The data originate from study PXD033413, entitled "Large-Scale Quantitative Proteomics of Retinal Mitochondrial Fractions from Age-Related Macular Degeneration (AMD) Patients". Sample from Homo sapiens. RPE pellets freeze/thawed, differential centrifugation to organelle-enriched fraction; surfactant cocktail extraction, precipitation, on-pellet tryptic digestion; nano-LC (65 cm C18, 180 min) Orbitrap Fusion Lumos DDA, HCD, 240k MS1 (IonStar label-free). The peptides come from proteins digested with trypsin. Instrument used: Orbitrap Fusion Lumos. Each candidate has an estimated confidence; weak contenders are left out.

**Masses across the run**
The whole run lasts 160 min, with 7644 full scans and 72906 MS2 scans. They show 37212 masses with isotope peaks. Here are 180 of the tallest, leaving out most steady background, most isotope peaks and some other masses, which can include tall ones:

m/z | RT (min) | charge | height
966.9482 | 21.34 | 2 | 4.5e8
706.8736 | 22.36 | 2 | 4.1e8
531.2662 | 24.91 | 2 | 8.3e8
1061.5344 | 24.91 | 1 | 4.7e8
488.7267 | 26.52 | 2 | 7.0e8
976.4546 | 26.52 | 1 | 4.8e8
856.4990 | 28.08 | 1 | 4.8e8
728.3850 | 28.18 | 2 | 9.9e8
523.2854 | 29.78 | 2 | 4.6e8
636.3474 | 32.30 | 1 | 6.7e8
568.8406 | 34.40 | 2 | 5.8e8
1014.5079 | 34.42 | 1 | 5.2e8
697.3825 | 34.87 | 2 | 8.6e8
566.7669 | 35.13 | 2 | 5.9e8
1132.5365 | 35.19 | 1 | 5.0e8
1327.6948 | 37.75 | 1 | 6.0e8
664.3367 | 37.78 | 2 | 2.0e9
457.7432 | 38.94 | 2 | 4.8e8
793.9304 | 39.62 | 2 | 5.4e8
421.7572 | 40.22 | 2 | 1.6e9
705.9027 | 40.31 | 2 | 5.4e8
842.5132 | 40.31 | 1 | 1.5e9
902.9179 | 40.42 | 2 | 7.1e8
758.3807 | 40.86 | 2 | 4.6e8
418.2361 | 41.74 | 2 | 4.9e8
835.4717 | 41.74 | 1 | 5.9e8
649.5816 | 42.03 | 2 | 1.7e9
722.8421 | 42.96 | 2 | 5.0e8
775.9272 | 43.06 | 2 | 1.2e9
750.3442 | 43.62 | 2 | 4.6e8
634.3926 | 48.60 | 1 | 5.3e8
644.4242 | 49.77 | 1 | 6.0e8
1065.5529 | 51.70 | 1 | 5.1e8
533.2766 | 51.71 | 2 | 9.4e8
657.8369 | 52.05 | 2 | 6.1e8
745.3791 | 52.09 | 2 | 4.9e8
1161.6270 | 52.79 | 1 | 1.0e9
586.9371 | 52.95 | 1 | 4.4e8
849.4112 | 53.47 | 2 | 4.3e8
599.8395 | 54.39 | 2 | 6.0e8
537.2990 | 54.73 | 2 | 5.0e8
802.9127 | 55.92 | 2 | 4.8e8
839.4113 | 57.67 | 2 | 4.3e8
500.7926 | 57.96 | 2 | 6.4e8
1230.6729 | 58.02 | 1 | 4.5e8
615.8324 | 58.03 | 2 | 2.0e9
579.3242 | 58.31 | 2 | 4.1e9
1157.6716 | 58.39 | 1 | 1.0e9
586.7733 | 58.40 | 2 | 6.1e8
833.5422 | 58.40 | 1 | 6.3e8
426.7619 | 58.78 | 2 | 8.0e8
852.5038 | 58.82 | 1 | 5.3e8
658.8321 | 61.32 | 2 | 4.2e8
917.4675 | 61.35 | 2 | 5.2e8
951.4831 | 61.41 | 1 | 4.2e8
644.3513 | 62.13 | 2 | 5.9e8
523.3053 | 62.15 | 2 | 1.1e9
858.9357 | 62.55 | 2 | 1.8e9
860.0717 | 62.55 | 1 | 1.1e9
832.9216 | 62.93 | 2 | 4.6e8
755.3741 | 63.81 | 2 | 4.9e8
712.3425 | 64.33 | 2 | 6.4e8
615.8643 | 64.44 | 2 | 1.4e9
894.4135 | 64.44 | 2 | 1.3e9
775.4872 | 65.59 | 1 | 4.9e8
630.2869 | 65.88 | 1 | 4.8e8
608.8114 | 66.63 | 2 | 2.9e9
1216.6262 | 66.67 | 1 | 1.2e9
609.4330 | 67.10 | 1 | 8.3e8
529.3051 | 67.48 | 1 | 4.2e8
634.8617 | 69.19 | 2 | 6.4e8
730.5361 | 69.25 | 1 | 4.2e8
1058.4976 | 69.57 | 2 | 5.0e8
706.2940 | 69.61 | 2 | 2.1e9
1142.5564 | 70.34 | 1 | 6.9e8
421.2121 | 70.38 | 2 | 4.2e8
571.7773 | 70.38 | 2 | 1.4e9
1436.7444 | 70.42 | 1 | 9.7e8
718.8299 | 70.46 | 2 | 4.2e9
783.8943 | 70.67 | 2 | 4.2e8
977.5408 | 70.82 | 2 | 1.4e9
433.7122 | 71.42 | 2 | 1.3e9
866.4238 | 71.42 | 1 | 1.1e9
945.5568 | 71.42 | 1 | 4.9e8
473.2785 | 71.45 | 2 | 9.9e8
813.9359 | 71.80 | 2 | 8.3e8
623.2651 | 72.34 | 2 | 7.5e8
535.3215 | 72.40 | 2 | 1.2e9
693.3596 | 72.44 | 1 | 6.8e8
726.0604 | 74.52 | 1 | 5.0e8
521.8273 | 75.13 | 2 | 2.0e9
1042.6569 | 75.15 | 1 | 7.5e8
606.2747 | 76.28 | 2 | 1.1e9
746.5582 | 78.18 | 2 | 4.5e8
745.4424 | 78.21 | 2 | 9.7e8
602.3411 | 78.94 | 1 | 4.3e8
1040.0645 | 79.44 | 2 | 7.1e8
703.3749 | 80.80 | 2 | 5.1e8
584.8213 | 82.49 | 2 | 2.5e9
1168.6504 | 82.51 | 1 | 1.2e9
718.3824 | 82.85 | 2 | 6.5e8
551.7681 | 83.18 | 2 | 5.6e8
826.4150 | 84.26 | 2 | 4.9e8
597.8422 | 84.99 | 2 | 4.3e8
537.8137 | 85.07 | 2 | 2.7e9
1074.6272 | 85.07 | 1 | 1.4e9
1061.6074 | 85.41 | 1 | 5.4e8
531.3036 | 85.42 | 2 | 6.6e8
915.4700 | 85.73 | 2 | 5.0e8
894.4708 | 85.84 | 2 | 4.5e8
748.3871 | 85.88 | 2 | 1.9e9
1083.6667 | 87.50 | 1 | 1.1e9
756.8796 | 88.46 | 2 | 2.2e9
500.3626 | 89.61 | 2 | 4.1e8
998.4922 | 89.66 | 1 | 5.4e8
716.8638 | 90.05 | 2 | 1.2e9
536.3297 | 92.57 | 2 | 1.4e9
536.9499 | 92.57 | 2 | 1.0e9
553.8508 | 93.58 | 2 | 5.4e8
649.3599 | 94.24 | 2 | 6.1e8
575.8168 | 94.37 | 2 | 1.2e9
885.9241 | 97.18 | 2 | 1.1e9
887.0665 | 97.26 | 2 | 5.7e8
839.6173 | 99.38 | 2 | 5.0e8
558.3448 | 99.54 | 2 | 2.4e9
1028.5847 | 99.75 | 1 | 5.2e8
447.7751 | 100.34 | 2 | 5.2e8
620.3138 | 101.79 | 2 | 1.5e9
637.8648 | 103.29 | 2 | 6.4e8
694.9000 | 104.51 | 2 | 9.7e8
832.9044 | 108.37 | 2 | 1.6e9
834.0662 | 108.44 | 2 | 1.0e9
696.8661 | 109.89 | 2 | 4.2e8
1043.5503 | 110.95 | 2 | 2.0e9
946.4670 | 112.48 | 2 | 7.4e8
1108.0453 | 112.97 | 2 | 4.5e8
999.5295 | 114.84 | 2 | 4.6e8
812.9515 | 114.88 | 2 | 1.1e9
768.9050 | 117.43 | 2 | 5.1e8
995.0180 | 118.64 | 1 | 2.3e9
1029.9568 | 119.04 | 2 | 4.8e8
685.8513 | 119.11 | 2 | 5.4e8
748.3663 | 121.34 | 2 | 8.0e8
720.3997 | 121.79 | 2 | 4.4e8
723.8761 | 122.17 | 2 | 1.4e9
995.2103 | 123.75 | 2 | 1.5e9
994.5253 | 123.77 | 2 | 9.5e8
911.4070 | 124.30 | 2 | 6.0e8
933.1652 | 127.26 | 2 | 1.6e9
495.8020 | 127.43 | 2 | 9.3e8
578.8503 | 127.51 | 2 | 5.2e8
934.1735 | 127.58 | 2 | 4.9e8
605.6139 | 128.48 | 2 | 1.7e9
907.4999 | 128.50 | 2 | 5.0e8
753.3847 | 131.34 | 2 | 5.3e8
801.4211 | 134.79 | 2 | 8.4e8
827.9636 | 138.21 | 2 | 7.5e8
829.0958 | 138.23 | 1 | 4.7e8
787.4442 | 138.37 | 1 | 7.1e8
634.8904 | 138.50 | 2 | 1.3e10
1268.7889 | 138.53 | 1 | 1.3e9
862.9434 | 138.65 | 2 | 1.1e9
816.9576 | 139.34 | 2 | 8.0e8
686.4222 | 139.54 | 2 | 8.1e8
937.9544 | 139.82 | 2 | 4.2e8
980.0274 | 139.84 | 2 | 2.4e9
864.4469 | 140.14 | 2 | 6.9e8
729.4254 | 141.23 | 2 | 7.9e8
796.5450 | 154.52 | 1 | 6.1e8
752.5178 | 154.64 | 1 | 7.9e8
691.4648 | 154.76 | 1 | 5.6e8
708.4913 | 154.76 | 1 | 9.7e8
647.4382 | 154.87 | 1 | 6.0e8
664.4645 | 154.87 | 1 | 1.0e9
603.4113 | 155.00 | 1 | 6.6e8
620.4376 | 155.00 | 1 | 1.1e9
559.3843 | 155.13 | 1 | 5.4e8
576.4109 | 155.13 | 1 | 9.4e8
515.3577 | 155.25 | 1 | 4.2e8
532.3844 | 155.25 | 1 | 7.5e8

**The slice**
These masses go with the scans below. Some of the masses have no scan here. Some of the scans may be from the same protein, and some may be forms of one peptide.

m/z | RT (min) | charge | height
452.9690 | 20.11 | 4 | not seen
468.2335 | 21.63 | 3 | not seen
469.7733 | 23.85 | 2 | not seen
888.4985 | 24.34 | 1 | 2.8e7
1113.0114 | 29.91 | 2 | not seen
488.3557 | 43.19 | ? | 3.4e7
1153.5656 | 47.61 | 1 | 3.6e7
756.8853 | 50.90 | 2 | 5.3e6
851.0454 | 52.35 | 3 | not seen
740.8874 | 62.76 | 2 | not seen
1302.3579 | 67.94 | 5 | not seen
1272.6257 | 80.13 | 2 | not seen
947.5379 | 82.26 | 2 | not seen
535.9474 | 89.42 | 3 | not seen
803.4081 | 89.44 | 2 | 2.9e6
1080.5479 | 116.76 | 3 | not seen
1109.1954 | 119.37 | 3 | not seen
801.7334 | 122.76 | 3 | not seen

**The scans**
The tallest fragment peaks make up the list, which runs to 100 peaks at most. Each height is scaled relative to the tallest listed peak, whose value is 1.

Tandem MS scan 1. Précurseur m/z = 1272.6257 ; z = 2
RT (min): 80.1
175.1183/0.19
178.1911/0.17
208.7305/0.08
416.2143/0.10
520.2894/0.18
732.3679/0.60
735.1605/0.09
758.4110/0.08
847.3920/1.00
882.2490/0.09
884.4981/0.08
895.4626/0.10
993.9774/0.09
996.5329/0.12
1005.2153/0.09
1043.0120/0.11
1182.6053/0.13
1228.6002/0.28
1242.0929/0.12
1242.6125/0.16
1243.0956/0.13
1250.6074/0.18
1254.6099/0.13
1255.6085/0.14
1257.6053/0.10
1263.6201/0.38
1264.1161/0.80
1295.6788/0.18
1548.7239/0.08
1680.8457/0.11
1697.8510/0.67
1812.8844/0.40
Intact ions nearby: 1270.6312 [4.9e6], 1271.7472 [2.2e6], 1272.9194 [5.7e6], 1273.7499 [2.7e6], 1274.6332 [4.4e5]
Putative peptide: IYSRPDDSVSELWTHAQVVGER
Assignment confidence: 90%
From: Retinol-binding protein 3 (RBP3, P10745)
Peak labels: 175.1183 = y1+, 520.2894 = b4+, 732.3679 = b6+, 758.4110 = y7+, 847.3920 = b7+, 895.4626 = y8+, 996.5329 = y9+, 1043.0120 = b18++, 1182.6053 = y10+, 1263.6201 = prec-H2O++, 1264.1161 = prec-NH3++, 1295.6788 = y11+, 1548.7239 = b13+, 1680.8457 = y15-NH3+, 1697.8510 = y15+, 1812.8844 = y16+

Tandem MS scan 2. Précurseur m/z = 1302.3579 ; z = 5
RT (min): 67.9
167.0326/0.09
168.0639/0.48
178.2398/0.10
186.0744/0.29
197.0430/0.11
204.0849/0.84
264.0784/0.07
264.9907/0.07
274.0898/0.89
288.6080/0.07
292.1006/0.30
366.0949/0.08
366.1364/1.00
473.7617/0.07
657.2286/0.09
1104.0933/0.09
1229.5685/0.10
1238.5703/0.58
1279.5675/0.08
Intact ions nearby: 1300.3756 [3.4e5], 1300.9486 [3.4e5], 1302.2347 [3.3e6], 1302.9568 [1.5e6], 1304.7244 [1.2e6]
Putative peptide: unknown

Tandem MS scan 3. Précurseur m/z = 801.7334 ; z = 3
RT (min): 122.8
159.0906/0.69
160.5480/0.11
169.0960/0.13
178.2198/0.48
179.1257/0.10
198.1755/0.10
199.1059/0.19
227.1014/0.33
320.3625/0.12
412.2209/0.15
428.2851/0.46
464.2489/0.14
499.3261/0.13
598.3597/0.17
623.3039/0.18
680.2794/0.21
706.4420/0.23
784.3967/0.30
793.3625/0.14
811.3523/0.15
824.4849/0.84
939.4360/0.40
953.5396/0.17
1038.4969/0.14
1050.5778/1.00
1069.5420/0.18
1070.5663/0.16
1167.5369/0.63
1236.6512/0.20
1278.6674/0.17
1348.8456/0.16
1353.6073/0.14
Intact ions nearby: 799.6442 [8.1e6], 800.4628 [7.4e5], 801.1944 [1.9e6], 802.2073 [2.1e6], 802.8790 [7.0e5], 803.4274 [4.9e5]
Putative peptide: RSS(+79.97)VSTIQVEWPEPDLAPAIK
Assignment confidence: 40%
Not ruled out: RS(+79.97)SVSTIQVEWPEPDLAPAIK - 35%; RSSVS(+79.97)TIQVEWPEPDLAPAIK - 10%
From: Claudin-23 (CLDN23, Q96B33)
Peak labels (top candidate): 159.0906 = imm(W), 169.0960 = int(AP), 199.1059 = int(PE-CO), 227.1014 = int(PE), 428.2851 = y4+, 499.3261 = y5+, 623.3039 = int(PEPDLA), 680.2794 = b6-H2O+, 793.3625 = b7-H2O+, 824.4849 = y8+, 939.4360 = b8+, 953.5396 = y9+, 1038.4969 = b9+, 1050.5778 = y10+, 1167.5369 = b10+, 1236.6512 = y11+, 1353.6073 = b11+

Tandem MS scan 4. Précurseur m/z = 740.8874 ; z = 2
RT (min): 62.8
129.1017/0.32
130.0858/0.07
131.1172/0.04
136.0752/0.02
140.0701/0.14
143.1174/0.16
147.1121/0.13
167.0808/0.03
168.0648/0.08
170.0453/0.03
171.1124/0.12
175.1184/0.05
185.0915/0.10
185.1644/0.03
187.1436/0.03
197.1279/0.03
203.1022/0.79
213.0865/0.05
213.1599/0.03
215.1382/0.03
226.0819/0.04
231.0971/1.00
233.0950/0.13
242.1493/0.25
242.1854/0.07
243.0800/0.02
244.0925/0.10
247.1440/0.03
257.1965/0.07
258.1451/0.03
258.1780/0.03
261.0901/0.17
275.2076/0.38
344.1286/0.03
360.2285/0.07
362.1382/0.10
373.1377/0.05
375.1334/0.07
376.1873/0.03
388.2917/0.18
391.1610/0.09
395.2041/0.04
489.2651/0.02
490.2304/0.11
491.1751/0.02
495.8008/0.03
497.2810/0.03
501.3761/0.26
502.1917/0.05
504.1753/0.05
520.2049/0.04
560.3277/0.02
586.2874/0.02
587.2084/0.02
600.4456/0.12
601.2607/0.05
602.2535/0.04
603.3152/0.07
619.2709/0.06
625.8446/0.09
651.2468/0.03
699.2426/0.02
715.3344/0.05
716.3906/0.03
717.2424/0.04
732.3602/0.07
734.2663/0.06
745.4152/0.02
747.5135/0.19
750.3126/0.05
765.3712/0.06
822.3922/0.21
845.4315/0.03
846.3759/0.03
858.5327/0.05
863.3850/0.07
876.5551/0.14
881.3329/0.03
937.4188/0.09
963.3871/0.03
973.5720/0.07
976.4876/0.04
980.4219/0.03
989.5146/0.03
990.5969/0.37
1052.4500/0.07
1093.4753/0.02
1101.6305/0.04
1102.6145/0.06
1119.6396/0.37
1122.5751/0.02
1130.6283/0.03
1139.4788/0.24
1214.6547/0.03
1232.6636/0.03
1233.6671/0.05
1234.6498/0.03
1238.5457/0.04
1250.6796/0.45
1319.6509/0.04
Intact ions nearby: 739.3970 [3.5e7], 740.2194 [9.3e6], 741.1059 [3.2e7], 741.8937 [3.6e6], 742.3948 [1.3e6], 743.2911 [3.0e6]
Putative peptide: TEMENEFVLIKK
Assignment confidence: 99%
From: Keratin, type II cytoskeletal 8 (KRT8, P05787) (or a close relative)
Peak labels: 129.1017 = y1-H2O+, 130.0858 = y1-NH3+, 147.1121 = y1+, 185.1644 = int(VL-CO), 203.1022 = a2+, 213.0865 = b2-H2O+, 213.1599 = int(VL), 226.0819 = int(EN-H2O), 231.0971 = b2+, 233.0950 = int(EM-CO), 242.1854 = int(IK), 243.0800 = int(EM-H2O), 244.0925 = int(EN), 247.1440 = int(FV), 257.1965 = y2-H2O+, 258.1780 = y2-NH3+, 261.0901 = int(EM), 275.2076 = y2+, 344.1286 = b3-H2O+, 360.2285 = int(FVL), 362.1382 = b3+, 373.1377 = int(ENE), 375.1334 = int(MEN), 376.1873 = int(EFV), 388.2917 = y3+, 391.1610 = int(NEF), 490.2304 = int(NEFV), 491.1751 = b4+, 495.8008 = y8++, 501.3761 = y4+, 504.1753 = int(EMEN), 520.2049 = int(ENEF), 560.3277 = y9++, 587.2084 = b5-H2O+, 600.4456 = y5+, 625.8446 = y10++, 717.2424 = b6-NH3+, 734.2663 = b6+, 747.5135 = y6+, 876.5551 = y7+, 881.3329 = b7+, 973.5720 = y8-NH3+, 990.5969 = y8+, 1101.6305 = y9-H2O+, 1102.6145 = y9-NH3+, 1119.6396 = y9+, 1232.6636 = y10-H2O+, 1250.6796 = y10+

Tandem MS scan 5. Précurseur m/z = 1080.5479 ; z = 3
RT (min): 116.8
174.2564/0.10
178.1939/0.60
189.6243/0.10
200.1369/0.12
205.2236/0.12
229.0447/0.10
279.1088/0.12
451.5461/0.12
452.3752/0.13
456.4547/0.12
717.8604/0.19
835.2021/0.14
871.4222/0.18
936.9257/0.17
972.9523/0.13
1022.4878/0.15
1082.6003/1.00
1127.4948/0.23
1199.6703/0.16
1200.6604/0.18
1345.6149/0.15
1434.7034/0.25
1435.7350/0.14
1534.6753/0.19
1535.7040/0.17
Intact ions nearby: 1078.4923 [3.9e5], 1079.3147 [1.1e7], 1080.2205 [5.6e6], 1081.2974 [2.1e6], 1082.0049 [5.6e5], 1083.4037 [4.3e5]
Putative peptide: GFGFSTIPAENTVLLGSIPC(+57.02)NVTSSSENVIK isolated at M+1
Assignment confidence: 40%
Not ruled out: RTLFYSSPLLGPSSTSEAVGSSSPRNGLQDK isolated at M+1 - 5%; something else - 55%
From: Fibrocystin-L (PKHD1L1, Q86WI1), if the peptide is right
Peak labels (top candidate): 717.8604 = y13++, 1434.7034 = b14+

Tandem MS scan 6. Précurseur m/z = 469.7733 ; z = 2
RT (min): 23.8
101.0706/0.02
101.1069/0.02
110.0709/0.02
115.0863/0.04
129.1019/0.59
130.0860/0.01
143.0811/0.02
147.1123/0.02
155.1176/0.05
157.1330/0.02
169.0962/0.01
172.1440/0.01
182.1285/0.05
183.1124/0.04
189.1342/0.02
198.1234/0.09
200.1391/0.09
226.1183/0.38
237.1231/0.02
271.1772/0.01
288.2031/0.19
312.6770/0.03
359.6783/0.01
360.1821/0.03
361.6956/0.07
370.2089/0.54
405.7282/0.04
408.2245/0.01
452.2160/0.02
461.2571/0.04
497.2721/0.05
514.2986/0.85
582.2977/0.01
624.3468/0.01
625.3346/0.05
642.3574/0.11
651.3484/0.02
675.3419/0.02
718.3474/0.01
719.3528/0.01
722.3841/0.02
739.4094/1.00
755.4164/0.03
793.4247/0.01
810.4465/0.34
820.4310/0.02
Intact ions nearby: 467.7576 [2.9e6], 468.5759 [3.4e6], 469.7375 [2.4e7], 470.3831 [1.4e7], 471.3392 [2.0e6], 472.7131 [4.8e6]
Putative peptide: KAQPEPLR
Assignment confidence: 75%
Not ruled out: something else - 25%
Peak labels: 101.0706 = imm(Q), 101.1069 = a1+, 172.1440 = a2+, 182.1285 = b2-H2O+, 183.1124 = b2-NH3+, 198.1234 = int(QP-CO), 200.1391 = b2+, 226.1183 = int(QP), 271.1772 = y2-NH3+, 288.2031 = y2+, 361.6956 = y6-NH3++, 370.2089 = y6++, 405.7282 = y7++, 408.2245 = b4-NH3+, 452.2160 = int(QPEP), 461.2571 = prec-NH3++, 497.2721 = y4-NH3+, 514.2986 = y4+, 651.3484 = b6+, 722.3841 = y6-NH3+, 739.4094 = y6+, 793.4247 = y7-NH3+, 810.4465 = y7+

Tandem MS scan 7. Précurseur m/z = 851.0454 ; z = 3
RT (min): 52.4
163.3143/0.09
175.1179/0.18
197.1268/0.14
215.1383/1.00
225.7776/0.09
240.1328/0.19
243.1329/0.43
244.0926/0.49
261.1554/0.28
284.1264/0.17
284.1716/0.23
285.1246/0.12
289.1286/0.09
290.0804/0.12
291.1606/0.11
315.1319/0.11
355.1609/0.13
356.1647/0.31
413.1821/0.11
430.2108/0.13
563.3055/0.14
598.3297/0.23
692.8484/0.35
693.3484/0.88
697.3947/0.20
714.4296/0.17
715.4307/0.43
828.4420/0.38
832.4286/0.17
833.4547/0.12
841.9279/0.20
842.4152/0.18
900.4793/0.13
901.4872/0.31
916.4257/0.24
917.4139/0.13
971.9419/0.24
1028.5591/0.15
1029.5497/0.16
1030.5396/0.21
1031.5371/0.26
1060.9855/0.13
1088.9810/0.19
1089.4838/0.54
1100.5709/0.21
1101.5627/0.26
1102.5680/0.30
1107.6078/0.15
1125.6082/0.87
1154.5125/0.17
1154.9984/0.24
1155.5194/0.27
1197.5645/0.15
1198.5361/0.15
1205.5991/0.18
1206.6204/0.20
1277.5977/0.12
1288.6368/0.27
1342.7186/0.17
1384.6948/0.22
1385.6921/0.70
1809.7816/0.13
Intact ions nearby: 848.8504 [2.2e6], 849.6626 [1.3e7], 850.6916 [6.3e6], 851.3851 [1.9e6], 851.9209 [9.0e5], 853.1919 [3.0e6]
Putative peptide: ELMGC(+57.02)QC(+57.02)C(+57.02)EEKPSIMVSNLHK isolated at M+1
Assignment confidence: 90%
From: Cholesterol transporter ABCA5 (ABCA5, Q8WWZ7)
Peak labels: 215.1383 = a2+, 243.1329 = b2+, 284.1716 = y2+, 291.1606 = y5-NH3++, 356.1647 = b3-H2O+, 413.1821 = b4-H2O+, 563.3055 = y10++, 598.3297 = y5+, 697.3947 = y6+, 828.4420 = y7+, 916.4257 = y15++, 971.9419 = y16-NH3++, 1028.5591 = y9+, 1088.9810 = y18++, 1089.4838 = y18++ M+1, 1107.6078 = y10-H2O+, 1125.6082 = y10+, 1154.5125 = y19++

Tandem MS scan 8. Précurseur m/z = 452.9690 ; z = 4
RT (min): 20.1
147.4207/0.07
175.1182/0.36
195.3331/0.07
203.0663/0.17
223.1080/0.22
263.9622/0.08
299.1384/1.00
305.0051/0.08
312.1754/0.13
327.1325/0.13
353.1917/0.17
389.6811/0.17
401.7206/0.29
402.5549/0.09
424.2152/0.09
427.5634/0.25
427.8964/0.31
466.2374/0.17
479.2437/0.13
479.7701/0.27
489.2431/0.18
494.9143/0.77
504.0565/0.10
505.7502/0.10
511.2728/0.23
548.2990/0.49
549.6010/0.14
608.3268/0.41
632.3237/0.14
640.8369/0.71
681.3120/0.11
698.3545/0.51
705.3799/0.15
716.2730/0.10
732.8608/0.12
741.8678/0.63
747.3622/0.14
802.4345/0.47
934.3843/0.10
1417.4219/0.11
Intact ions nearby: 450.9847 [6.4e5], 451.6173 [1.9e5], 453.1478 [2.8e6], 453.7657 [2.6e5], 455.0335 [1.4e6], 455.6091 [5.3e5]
Putative peptide: YYSDGQHRPPPAQHR
Assignment confidence: 99%
From: Claudin-23 (CLDN23, Q96B33)
Peak labels: 175.1182 = y1+, 203.0663 = int(SD), 299.1384 = a2+, 312.1754 = y2+, 327.1325 = b2+, 353.1917 = y6++, 401.7206 = y7++, 427.5634 = y11+++, 427.8964 = y11+++ M+1, 479.2437 = int(GQHR), 479.7701 = y8++, 494.9143 = y13+++, 511.2728 = y4+, 548.2990 = y9++, 608.3268 = y5+, 632.3237 = y11-NH3++, 640.8369 = y11++, 698.3545 = y12++, 705.3799 = y6+, 732.8608 = y13-H2O++, 741.8678 = y13++, 802.4345 = y7+

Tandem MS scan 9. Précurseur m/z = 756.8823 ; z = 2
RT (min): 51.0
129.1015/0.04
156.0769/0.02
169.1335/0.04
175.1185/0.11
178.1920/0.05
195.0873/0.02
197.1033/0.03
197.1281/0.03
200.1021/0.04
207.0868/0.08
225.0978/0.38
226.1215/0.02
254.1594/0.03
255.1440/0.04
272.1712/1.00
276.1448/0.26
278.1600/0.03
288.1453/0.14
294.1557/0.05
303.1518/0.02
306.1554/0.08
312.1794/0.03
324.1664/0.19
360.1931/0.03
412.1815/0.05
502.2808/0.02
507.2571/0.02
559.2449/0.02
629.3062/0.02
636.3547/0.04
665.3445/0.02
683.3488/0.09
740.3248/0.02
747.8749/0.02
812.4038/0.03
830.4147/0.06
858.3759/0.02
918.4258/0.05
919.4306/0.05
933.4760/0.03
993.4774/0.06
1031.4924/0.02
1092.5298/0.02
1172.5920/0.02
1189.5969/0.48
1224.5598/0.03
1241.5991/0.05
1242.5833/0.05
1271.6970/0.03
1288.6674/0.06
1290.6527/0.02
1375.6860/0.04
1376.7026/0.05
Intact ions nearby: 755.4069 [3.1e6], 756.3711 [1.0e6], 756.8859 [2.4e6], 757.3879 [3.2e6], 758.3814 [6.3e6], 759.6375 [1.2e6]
Putative peptide: HSVPVYFPAQDPR
Assignment confidence: 99%
From: Arylsulfatase B (ARSB, P15848)
Peak labels: 169.1335 = int(VP-CO), 175.1185 = y1+, 197.1033 = a2+, 197.1281 = int(VP), 200.1021 = int(AQ), 207.0868 = b2-H2O+, 225.0978 = b2+, 254.1594 = y2-H2O+, 255.1440 = y2-NH3+, 272.1712 = y2+, 306.1554 = b3-H2O+, 324.1664 = b3+, 360.1931 = int(PVY), 412.1815 = int(PAQD), 502.2808 = b5-H2O+, 507.2571 = int(PVYF), 665.3445 = b6-H2O+, 683.3488 = b6+, 747.8749 = prec-H2O++, 812.4038 = b7-H2O+, 830.4147 = b7+, 993.4774 = y8+, 1189.5969 = y10+, 1224.5598 = b11-NH3+, 1241.5991 = b11+, 1288.6674 = y11+, 1375.6860 = y12+

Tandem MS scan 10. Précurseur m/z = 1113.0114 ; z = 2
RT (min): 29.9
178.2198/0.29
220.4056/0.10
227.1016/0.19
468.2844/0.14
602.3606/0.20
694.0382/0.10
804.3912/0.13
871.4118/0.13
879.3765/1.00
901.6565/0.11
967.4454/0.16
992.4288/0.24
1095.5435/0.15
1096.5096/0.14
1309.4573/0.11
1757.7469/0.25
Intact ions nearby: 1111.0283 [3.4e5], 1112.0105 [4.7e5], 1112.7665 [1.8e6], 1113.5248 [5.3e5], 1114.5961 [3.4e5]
Putative peptide: KLPEPPDNEDEDEDVKAER
Assignment confidence: 60%
Not ruled out: something else - 40%
From: Cholesterol transporter ABCA5 (ABCA5, Q8WWZ7), if the peptide is right
Peak labels: 227.1016 = int(PE), 468.2844 = b4+, 602.3606 = y5+, 879.3765 = y15++, 992.4288 = y17++, 1757.7469 = y15+

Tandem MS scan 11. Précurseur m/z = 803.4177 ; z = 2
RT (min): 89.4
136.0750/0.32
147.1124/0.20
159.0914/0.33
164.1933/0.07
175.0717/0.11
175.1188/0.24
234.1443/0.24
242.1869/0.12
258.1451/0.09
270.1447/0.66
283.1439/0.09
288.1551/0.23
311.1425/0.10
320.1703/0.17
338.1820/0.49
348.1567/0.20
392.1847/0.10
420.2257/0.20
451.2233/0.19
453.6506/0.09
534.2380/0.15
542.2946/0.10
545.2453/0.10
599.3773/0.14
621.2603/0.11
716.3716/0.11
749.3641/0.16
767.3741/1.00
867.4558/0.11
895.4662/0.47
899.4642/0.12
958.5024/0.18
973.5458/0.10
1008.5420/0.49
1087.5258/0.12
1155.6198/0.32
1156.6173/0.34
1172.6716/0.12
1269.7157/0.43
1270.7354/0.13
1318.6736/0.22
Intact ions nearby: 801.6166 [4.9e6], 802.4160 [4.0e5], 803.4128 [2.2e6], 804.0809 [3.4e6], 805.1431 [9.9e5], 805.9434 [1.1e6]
Putative peptide: SSLYFLKPSYWSK
Assignment confidence: 99%
From: Cholesterol transporter ABCA5 (ABCA5, Q8WWZ7)
Peak labels: 136.0750 = imm(Y), 147.1124 = y1+, 159.0914 = imm(W), 175.0717 = b2+, 234.1443 = y2+, 242.1869 = int(LK), 270.1447 = b3-H2O+, 288.1551 = b3+, 348.1567 = int(PSY), 420.2257 = y3+, 451.2233 = b4+, 534.2380 = int(PSYW), 749.3641 = y6-H2O+, 767.3741 = y6+, 895.4662 = y7+, 1008.5420 = y8+, 1155.6198 = y9+, 1156.6173 = y9+ M+1, 1318.6736 = y10+
Another precursor seems to contribute: SLHPAQIFNPLLEK (2+), giving 338.1820 = b3+, 599.3773 = y5+, 1172.6716 = y10+, 1269.7157 = y11+

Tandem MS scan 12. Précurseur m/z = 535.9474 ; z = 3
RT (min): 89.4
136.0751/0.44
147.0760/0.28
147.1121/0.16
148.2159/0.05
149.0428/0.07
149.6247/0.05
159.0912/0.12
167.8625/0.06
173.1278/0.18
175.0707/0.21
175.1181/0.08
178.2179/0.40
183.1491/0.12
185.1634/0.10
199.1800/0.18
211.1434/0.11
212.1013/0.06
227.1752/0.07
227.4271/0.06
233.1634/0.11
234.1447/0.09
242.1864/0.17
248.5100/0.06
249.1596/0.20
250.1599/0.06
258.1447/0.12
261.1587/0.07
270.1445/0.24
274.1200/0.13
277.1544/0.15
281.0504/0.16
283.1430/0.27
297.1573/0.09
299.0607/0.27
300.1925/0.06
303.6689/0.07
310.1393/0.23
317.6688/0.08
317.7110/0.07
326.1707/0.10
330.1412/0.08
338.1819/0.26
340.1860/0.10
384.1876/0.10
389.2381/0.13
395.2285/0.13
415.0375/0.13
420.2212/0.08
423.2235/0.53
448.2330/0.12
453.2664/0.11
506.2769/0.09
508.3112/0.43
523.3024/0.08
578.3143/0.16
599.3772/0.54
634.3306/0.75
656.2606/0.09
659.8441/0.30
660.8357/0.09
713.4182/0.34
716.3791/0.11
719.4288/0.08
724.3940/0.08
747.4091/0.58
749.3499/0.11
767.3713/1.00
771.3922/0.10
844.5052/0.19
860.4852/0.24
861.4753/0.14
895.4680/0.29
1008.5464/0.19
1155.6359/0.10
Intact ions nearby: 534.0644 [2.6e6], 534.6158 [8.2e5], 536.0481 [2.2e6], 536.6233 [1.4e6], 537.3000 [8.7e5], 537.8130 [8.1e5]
The same neutral mass as scan 11, at another charge and at about the same time. Shared peaks include that scan's b2+, y1+, y2+, y3+, y6+, y7+, y8+ and y9+.
Putative peptide: SSLYFLKPSYWSK
Assignment confidence: 99%
From: Cholesterol transporter ABCA5 (ABCA5, Q8WWZ7)
Peak labels: 136.0751 = imm(Y), 147.0760 = a2+, 147.1121 = y1+, 159.0912 = imm(W), 175.0707 = b2+, 234.1447 = y2+, 270.1445 = b3-H2O+, 283.1430 = y4-H2O++, 384.1876 = y6++, 420.2212 = y3+, 448.2330 = y7++, 578.3143 = y9++, 659.8441 = y10++, 716.3791 = y11++, 749.3499 = y6-H2O+, 767.3713 = y6+, 895.4680 = y7+, 1008.5464 = y8+, 1155.6359 = y9+
Another precursor seems to contribute: SLHPAQIFNPLLEK (3+), giving 338.1819 = b3+, 389.2381 = y3+, 599.3772 = y5+, 634.3306 = b6+, 713.4182 = y6+, 747.4091 = b7+, 860.4852 = y7+

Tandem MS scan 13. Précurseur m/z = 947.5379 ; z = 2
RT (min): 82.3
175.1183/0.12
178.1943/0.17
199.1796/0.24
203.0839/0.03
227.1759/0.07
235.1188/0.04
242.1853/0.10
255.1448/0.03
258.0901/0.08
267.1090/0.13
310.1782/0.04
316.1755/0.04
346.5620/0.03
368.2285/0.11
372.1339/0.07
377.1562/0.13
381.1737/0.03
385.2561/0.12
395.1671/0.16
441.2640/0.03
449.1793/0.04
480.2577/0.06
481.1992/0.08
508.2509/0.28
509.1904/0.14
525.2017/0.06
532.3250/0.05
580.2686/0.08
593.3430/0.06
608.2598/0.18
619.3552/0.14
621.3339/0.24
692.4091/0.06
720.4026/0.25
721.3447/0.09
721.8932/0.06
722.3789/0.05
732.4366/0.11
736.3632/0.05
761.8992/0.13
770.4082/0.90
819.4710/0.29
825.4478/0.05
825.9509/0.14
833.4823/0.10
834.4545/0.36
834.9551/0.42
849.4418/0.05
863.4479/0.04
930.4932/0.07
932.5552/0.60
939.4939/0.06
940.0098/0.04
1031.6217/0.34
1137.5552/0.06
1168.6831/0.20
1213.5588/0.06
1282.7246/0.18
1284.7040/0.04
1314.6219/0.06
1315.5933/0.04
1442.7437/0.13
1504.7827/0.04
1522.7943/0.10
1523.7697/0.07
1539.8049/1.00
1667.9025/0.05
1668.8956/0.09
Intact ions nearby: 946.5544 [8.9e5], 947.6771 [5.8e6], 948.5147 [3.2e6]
Putative peptide: IIKPC(+57.02)NHVLSLSFPIR
Assignment confidence: 99%
From: Glutamate dehydrogenase 1, mitochondrial (GLUD1, P00367) (or a close relative)
Peak labels: 175.1183 = y1+, 199.1796 = a2+, 227.1759 = b2+, 242.1853 = int(IK), 258.0901 = int(PC(+57.02)), 368.2285 = y3-NH3+, 372.1339 = int(PC(+57.02)N), 385.2561 = y3+, 509.1904 = int(PC(+57.02)NH), 532.3250 = y4+, 608.2598 = int(PC(+57.02)NHV), 619.3552 = y5+, 721.3447 = int(PC(+57.02)NHVL), 732.4366 = y6+, 761.8992 = y13-NH3++, 770.4082 = y13++, 819.4710 = y7+, 825.4478 = y14-H2O++, 834.4545 = y14++, 834.9551 = y14++ M+1, 863.4479 = b7+, 932.5552 = y8+, 1031.6217 = y9+, 1168.6831 = y10+, 1282.7246 = y11+, 1442.7437 = y12+, 1522.7943 = y13-NH3+, 1539.8049 = y13+, 1667.9025 = y14+, 1668.8956 = y14+ M+1

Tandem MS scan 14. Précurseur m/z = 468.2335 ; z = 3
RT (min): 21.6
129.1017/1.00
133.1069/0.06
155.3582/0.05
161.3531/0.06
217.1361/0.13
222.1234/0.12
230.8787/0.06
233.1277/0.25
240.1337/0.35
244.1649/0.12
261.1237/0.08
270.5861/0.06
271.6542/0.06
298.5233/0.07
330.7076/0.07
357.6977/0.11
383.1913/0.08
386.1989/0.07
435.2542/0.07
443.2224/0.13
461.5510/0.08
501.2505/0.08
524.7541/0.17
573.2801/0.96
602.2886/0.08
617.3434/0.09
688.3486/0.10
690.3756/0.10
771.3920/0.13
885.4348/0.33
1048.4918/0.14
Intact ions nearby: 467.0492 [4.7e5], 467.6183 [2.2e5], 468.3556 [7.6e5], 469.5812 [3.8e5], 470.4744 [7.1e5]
Putative peptide: EKPYNGGRPC(+57.02)PK
Assignment confidence: 99%
From: Thrombospondin type-1 domain-containing protein 7A (THSD7A, Q9UPZ6) (or a close relative)
Peak labels: 129.1017 = y1-H2O+, 233.1277 = int(PY-CO), 240.1337 = b2-H2O+, 244.1649 = y2+, 261.1237 = int(PY), 386.1989 = y7++, 443.2224 = y8++, 501.2505 = y4+, 524.7541 = y9++, 573.2801 = y10++, 771.3920 = y7+, 885.4348 = y8+, 1048.4918 = y9+

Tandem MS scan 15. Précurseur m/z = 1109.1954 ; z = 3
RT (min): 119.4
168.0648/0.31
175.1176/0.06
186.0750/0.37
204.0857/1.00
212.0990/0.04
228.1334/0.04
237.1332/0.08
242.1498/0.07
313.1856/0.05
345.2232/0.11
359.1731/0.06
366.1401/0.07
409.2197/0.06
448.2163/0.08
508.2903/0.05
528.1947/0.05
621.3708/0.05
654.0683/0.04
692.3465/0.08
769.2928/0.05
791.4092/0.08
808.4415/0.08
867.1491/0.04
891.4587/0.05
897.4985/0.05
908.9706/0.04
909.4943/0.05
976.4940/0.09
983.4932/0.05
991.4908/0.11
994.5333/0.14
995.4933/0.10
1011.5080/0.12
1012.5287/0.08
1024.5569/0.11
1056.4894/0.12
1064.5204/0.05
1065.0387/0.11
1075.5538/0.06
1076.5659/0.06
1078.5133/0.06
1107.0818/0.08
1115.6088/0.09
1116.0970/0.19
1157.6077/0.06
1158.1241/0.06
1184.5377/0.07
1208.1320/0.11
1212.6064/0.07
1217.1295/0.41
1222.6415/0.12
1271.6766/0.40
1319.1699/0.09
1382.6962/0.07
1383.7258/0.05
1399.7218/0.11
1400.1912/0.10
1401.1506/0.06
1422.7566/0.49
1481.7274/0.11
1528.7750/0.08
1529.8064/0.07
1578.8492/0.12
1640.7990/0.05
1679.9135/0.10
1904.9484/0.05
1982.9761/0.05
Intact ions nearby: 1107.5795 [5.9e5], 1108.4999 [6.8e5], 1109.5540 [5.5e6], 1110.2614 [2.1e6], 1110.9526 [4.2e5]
Putative peptide: LN(+1095.40)VSHTGVPLGEEYILVFSR
Assignment confidence: 90%
From: Protein O-linked-mannose beta-1,4-N-acetylglucosaminyltransferase 2 (POMGNT2, Q8NAT1)
Peak labels: 168.0648 = oxonium HexNAc-2H2O, 175.1176 = y1+, 186.0750 = oxonium HexNAc-H2O, 204.0857 = oxonium HexNAc, 228.1334 = b2+, 366.1401 = oxonium HexHexNAc, 409.2197 = y3+, 508.2903 = y4+, 528.1947 = oxonium Hex2HexNAc, 621.3708 = y5+, 692.3465 = b7-NH3+, 791.4092 = b8-NH3+, 808.4415 = b8+, 908.9706 = y16++, 976.4940 = b18-NH3++, 1115.6088 = Y0++, 1212.6064 = y10+, 1217.1295 = Y1++, 1399.7218 = Y3++, 1422.7566 = y12+, 1578.8492 = y14+, 1679.9135 = y15+

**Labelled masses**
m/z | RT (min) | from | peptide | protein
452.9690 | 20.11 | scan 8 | YYSDGQHRPPPAQHR | CLDN23
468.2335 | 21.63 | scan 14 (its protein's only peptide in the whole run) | EKPYNGGRPC(+57.02)PK | THSD7A (or a close relative) (rests on one peptide)
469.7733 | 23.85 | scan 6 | KAQPEPLR (uncertain) | -
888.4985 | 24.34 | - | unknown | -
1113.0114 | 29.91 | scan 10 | KLPEPPDNEDEDEDVKAER (uncertain) | ABCA5, if the peptide is right
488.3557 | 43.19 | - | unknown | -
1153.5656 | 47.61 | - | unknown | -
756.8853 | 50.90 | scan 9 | HSVPVYFPAQDPR | ARSB
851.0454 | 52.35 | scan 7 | ELMGC(+57.02)QC(+57.02)C(+57.02)EEKPSIMVSNLHK isolated at M+1 | ABCA5
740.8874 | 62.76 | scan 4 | TEMENEFVLIKK | KRT8 (or a close relative)
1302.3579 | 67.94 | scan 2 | unknown | -
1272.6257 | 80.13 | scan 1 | IYSRPDDSVSELWTHAQVVGER | RBP3
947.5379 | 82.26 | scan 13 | IIKPC(+57.02)NHVLSLSFPIR | GLUD1 (or a close relative)
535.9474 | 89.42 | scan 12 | SSLYFLKPSYWSK | ABCA5
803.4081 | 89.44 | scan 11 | SSLYFLKPSYWSK | ABCA5
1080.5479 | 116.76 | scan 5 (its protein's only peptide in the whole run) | GFGFSTIPAENTVLLGSIPC(+57.02)NVTSSSENVIK isolated at M+1 (only a guess) | PKHD1L1, if the peptide is right (rests on one peptide)
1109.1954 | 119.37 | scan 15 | LN(+1095.40)VSHTGVPLGEEYILVFSR | POMGNT2
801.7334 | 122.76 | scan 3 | RSS(+79.97)VSTIQVEWPEPDLAPAIK (site uncertain) | CLDN23

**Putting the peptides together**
- Scans 3 and 8: 2 peptides of Claudin-23 (CLDN23, Q96B33). These scans cover residues 202-237 of its 292 residues.
- Scans 7, 11 and 12: 2 peptides of Cholesterol transporter ABCA5 (ABCA5, Q8WWZ7). These scans cover residues 430-442 and 1277-1297 of its 1642 residues. Scan 10 may belong here too.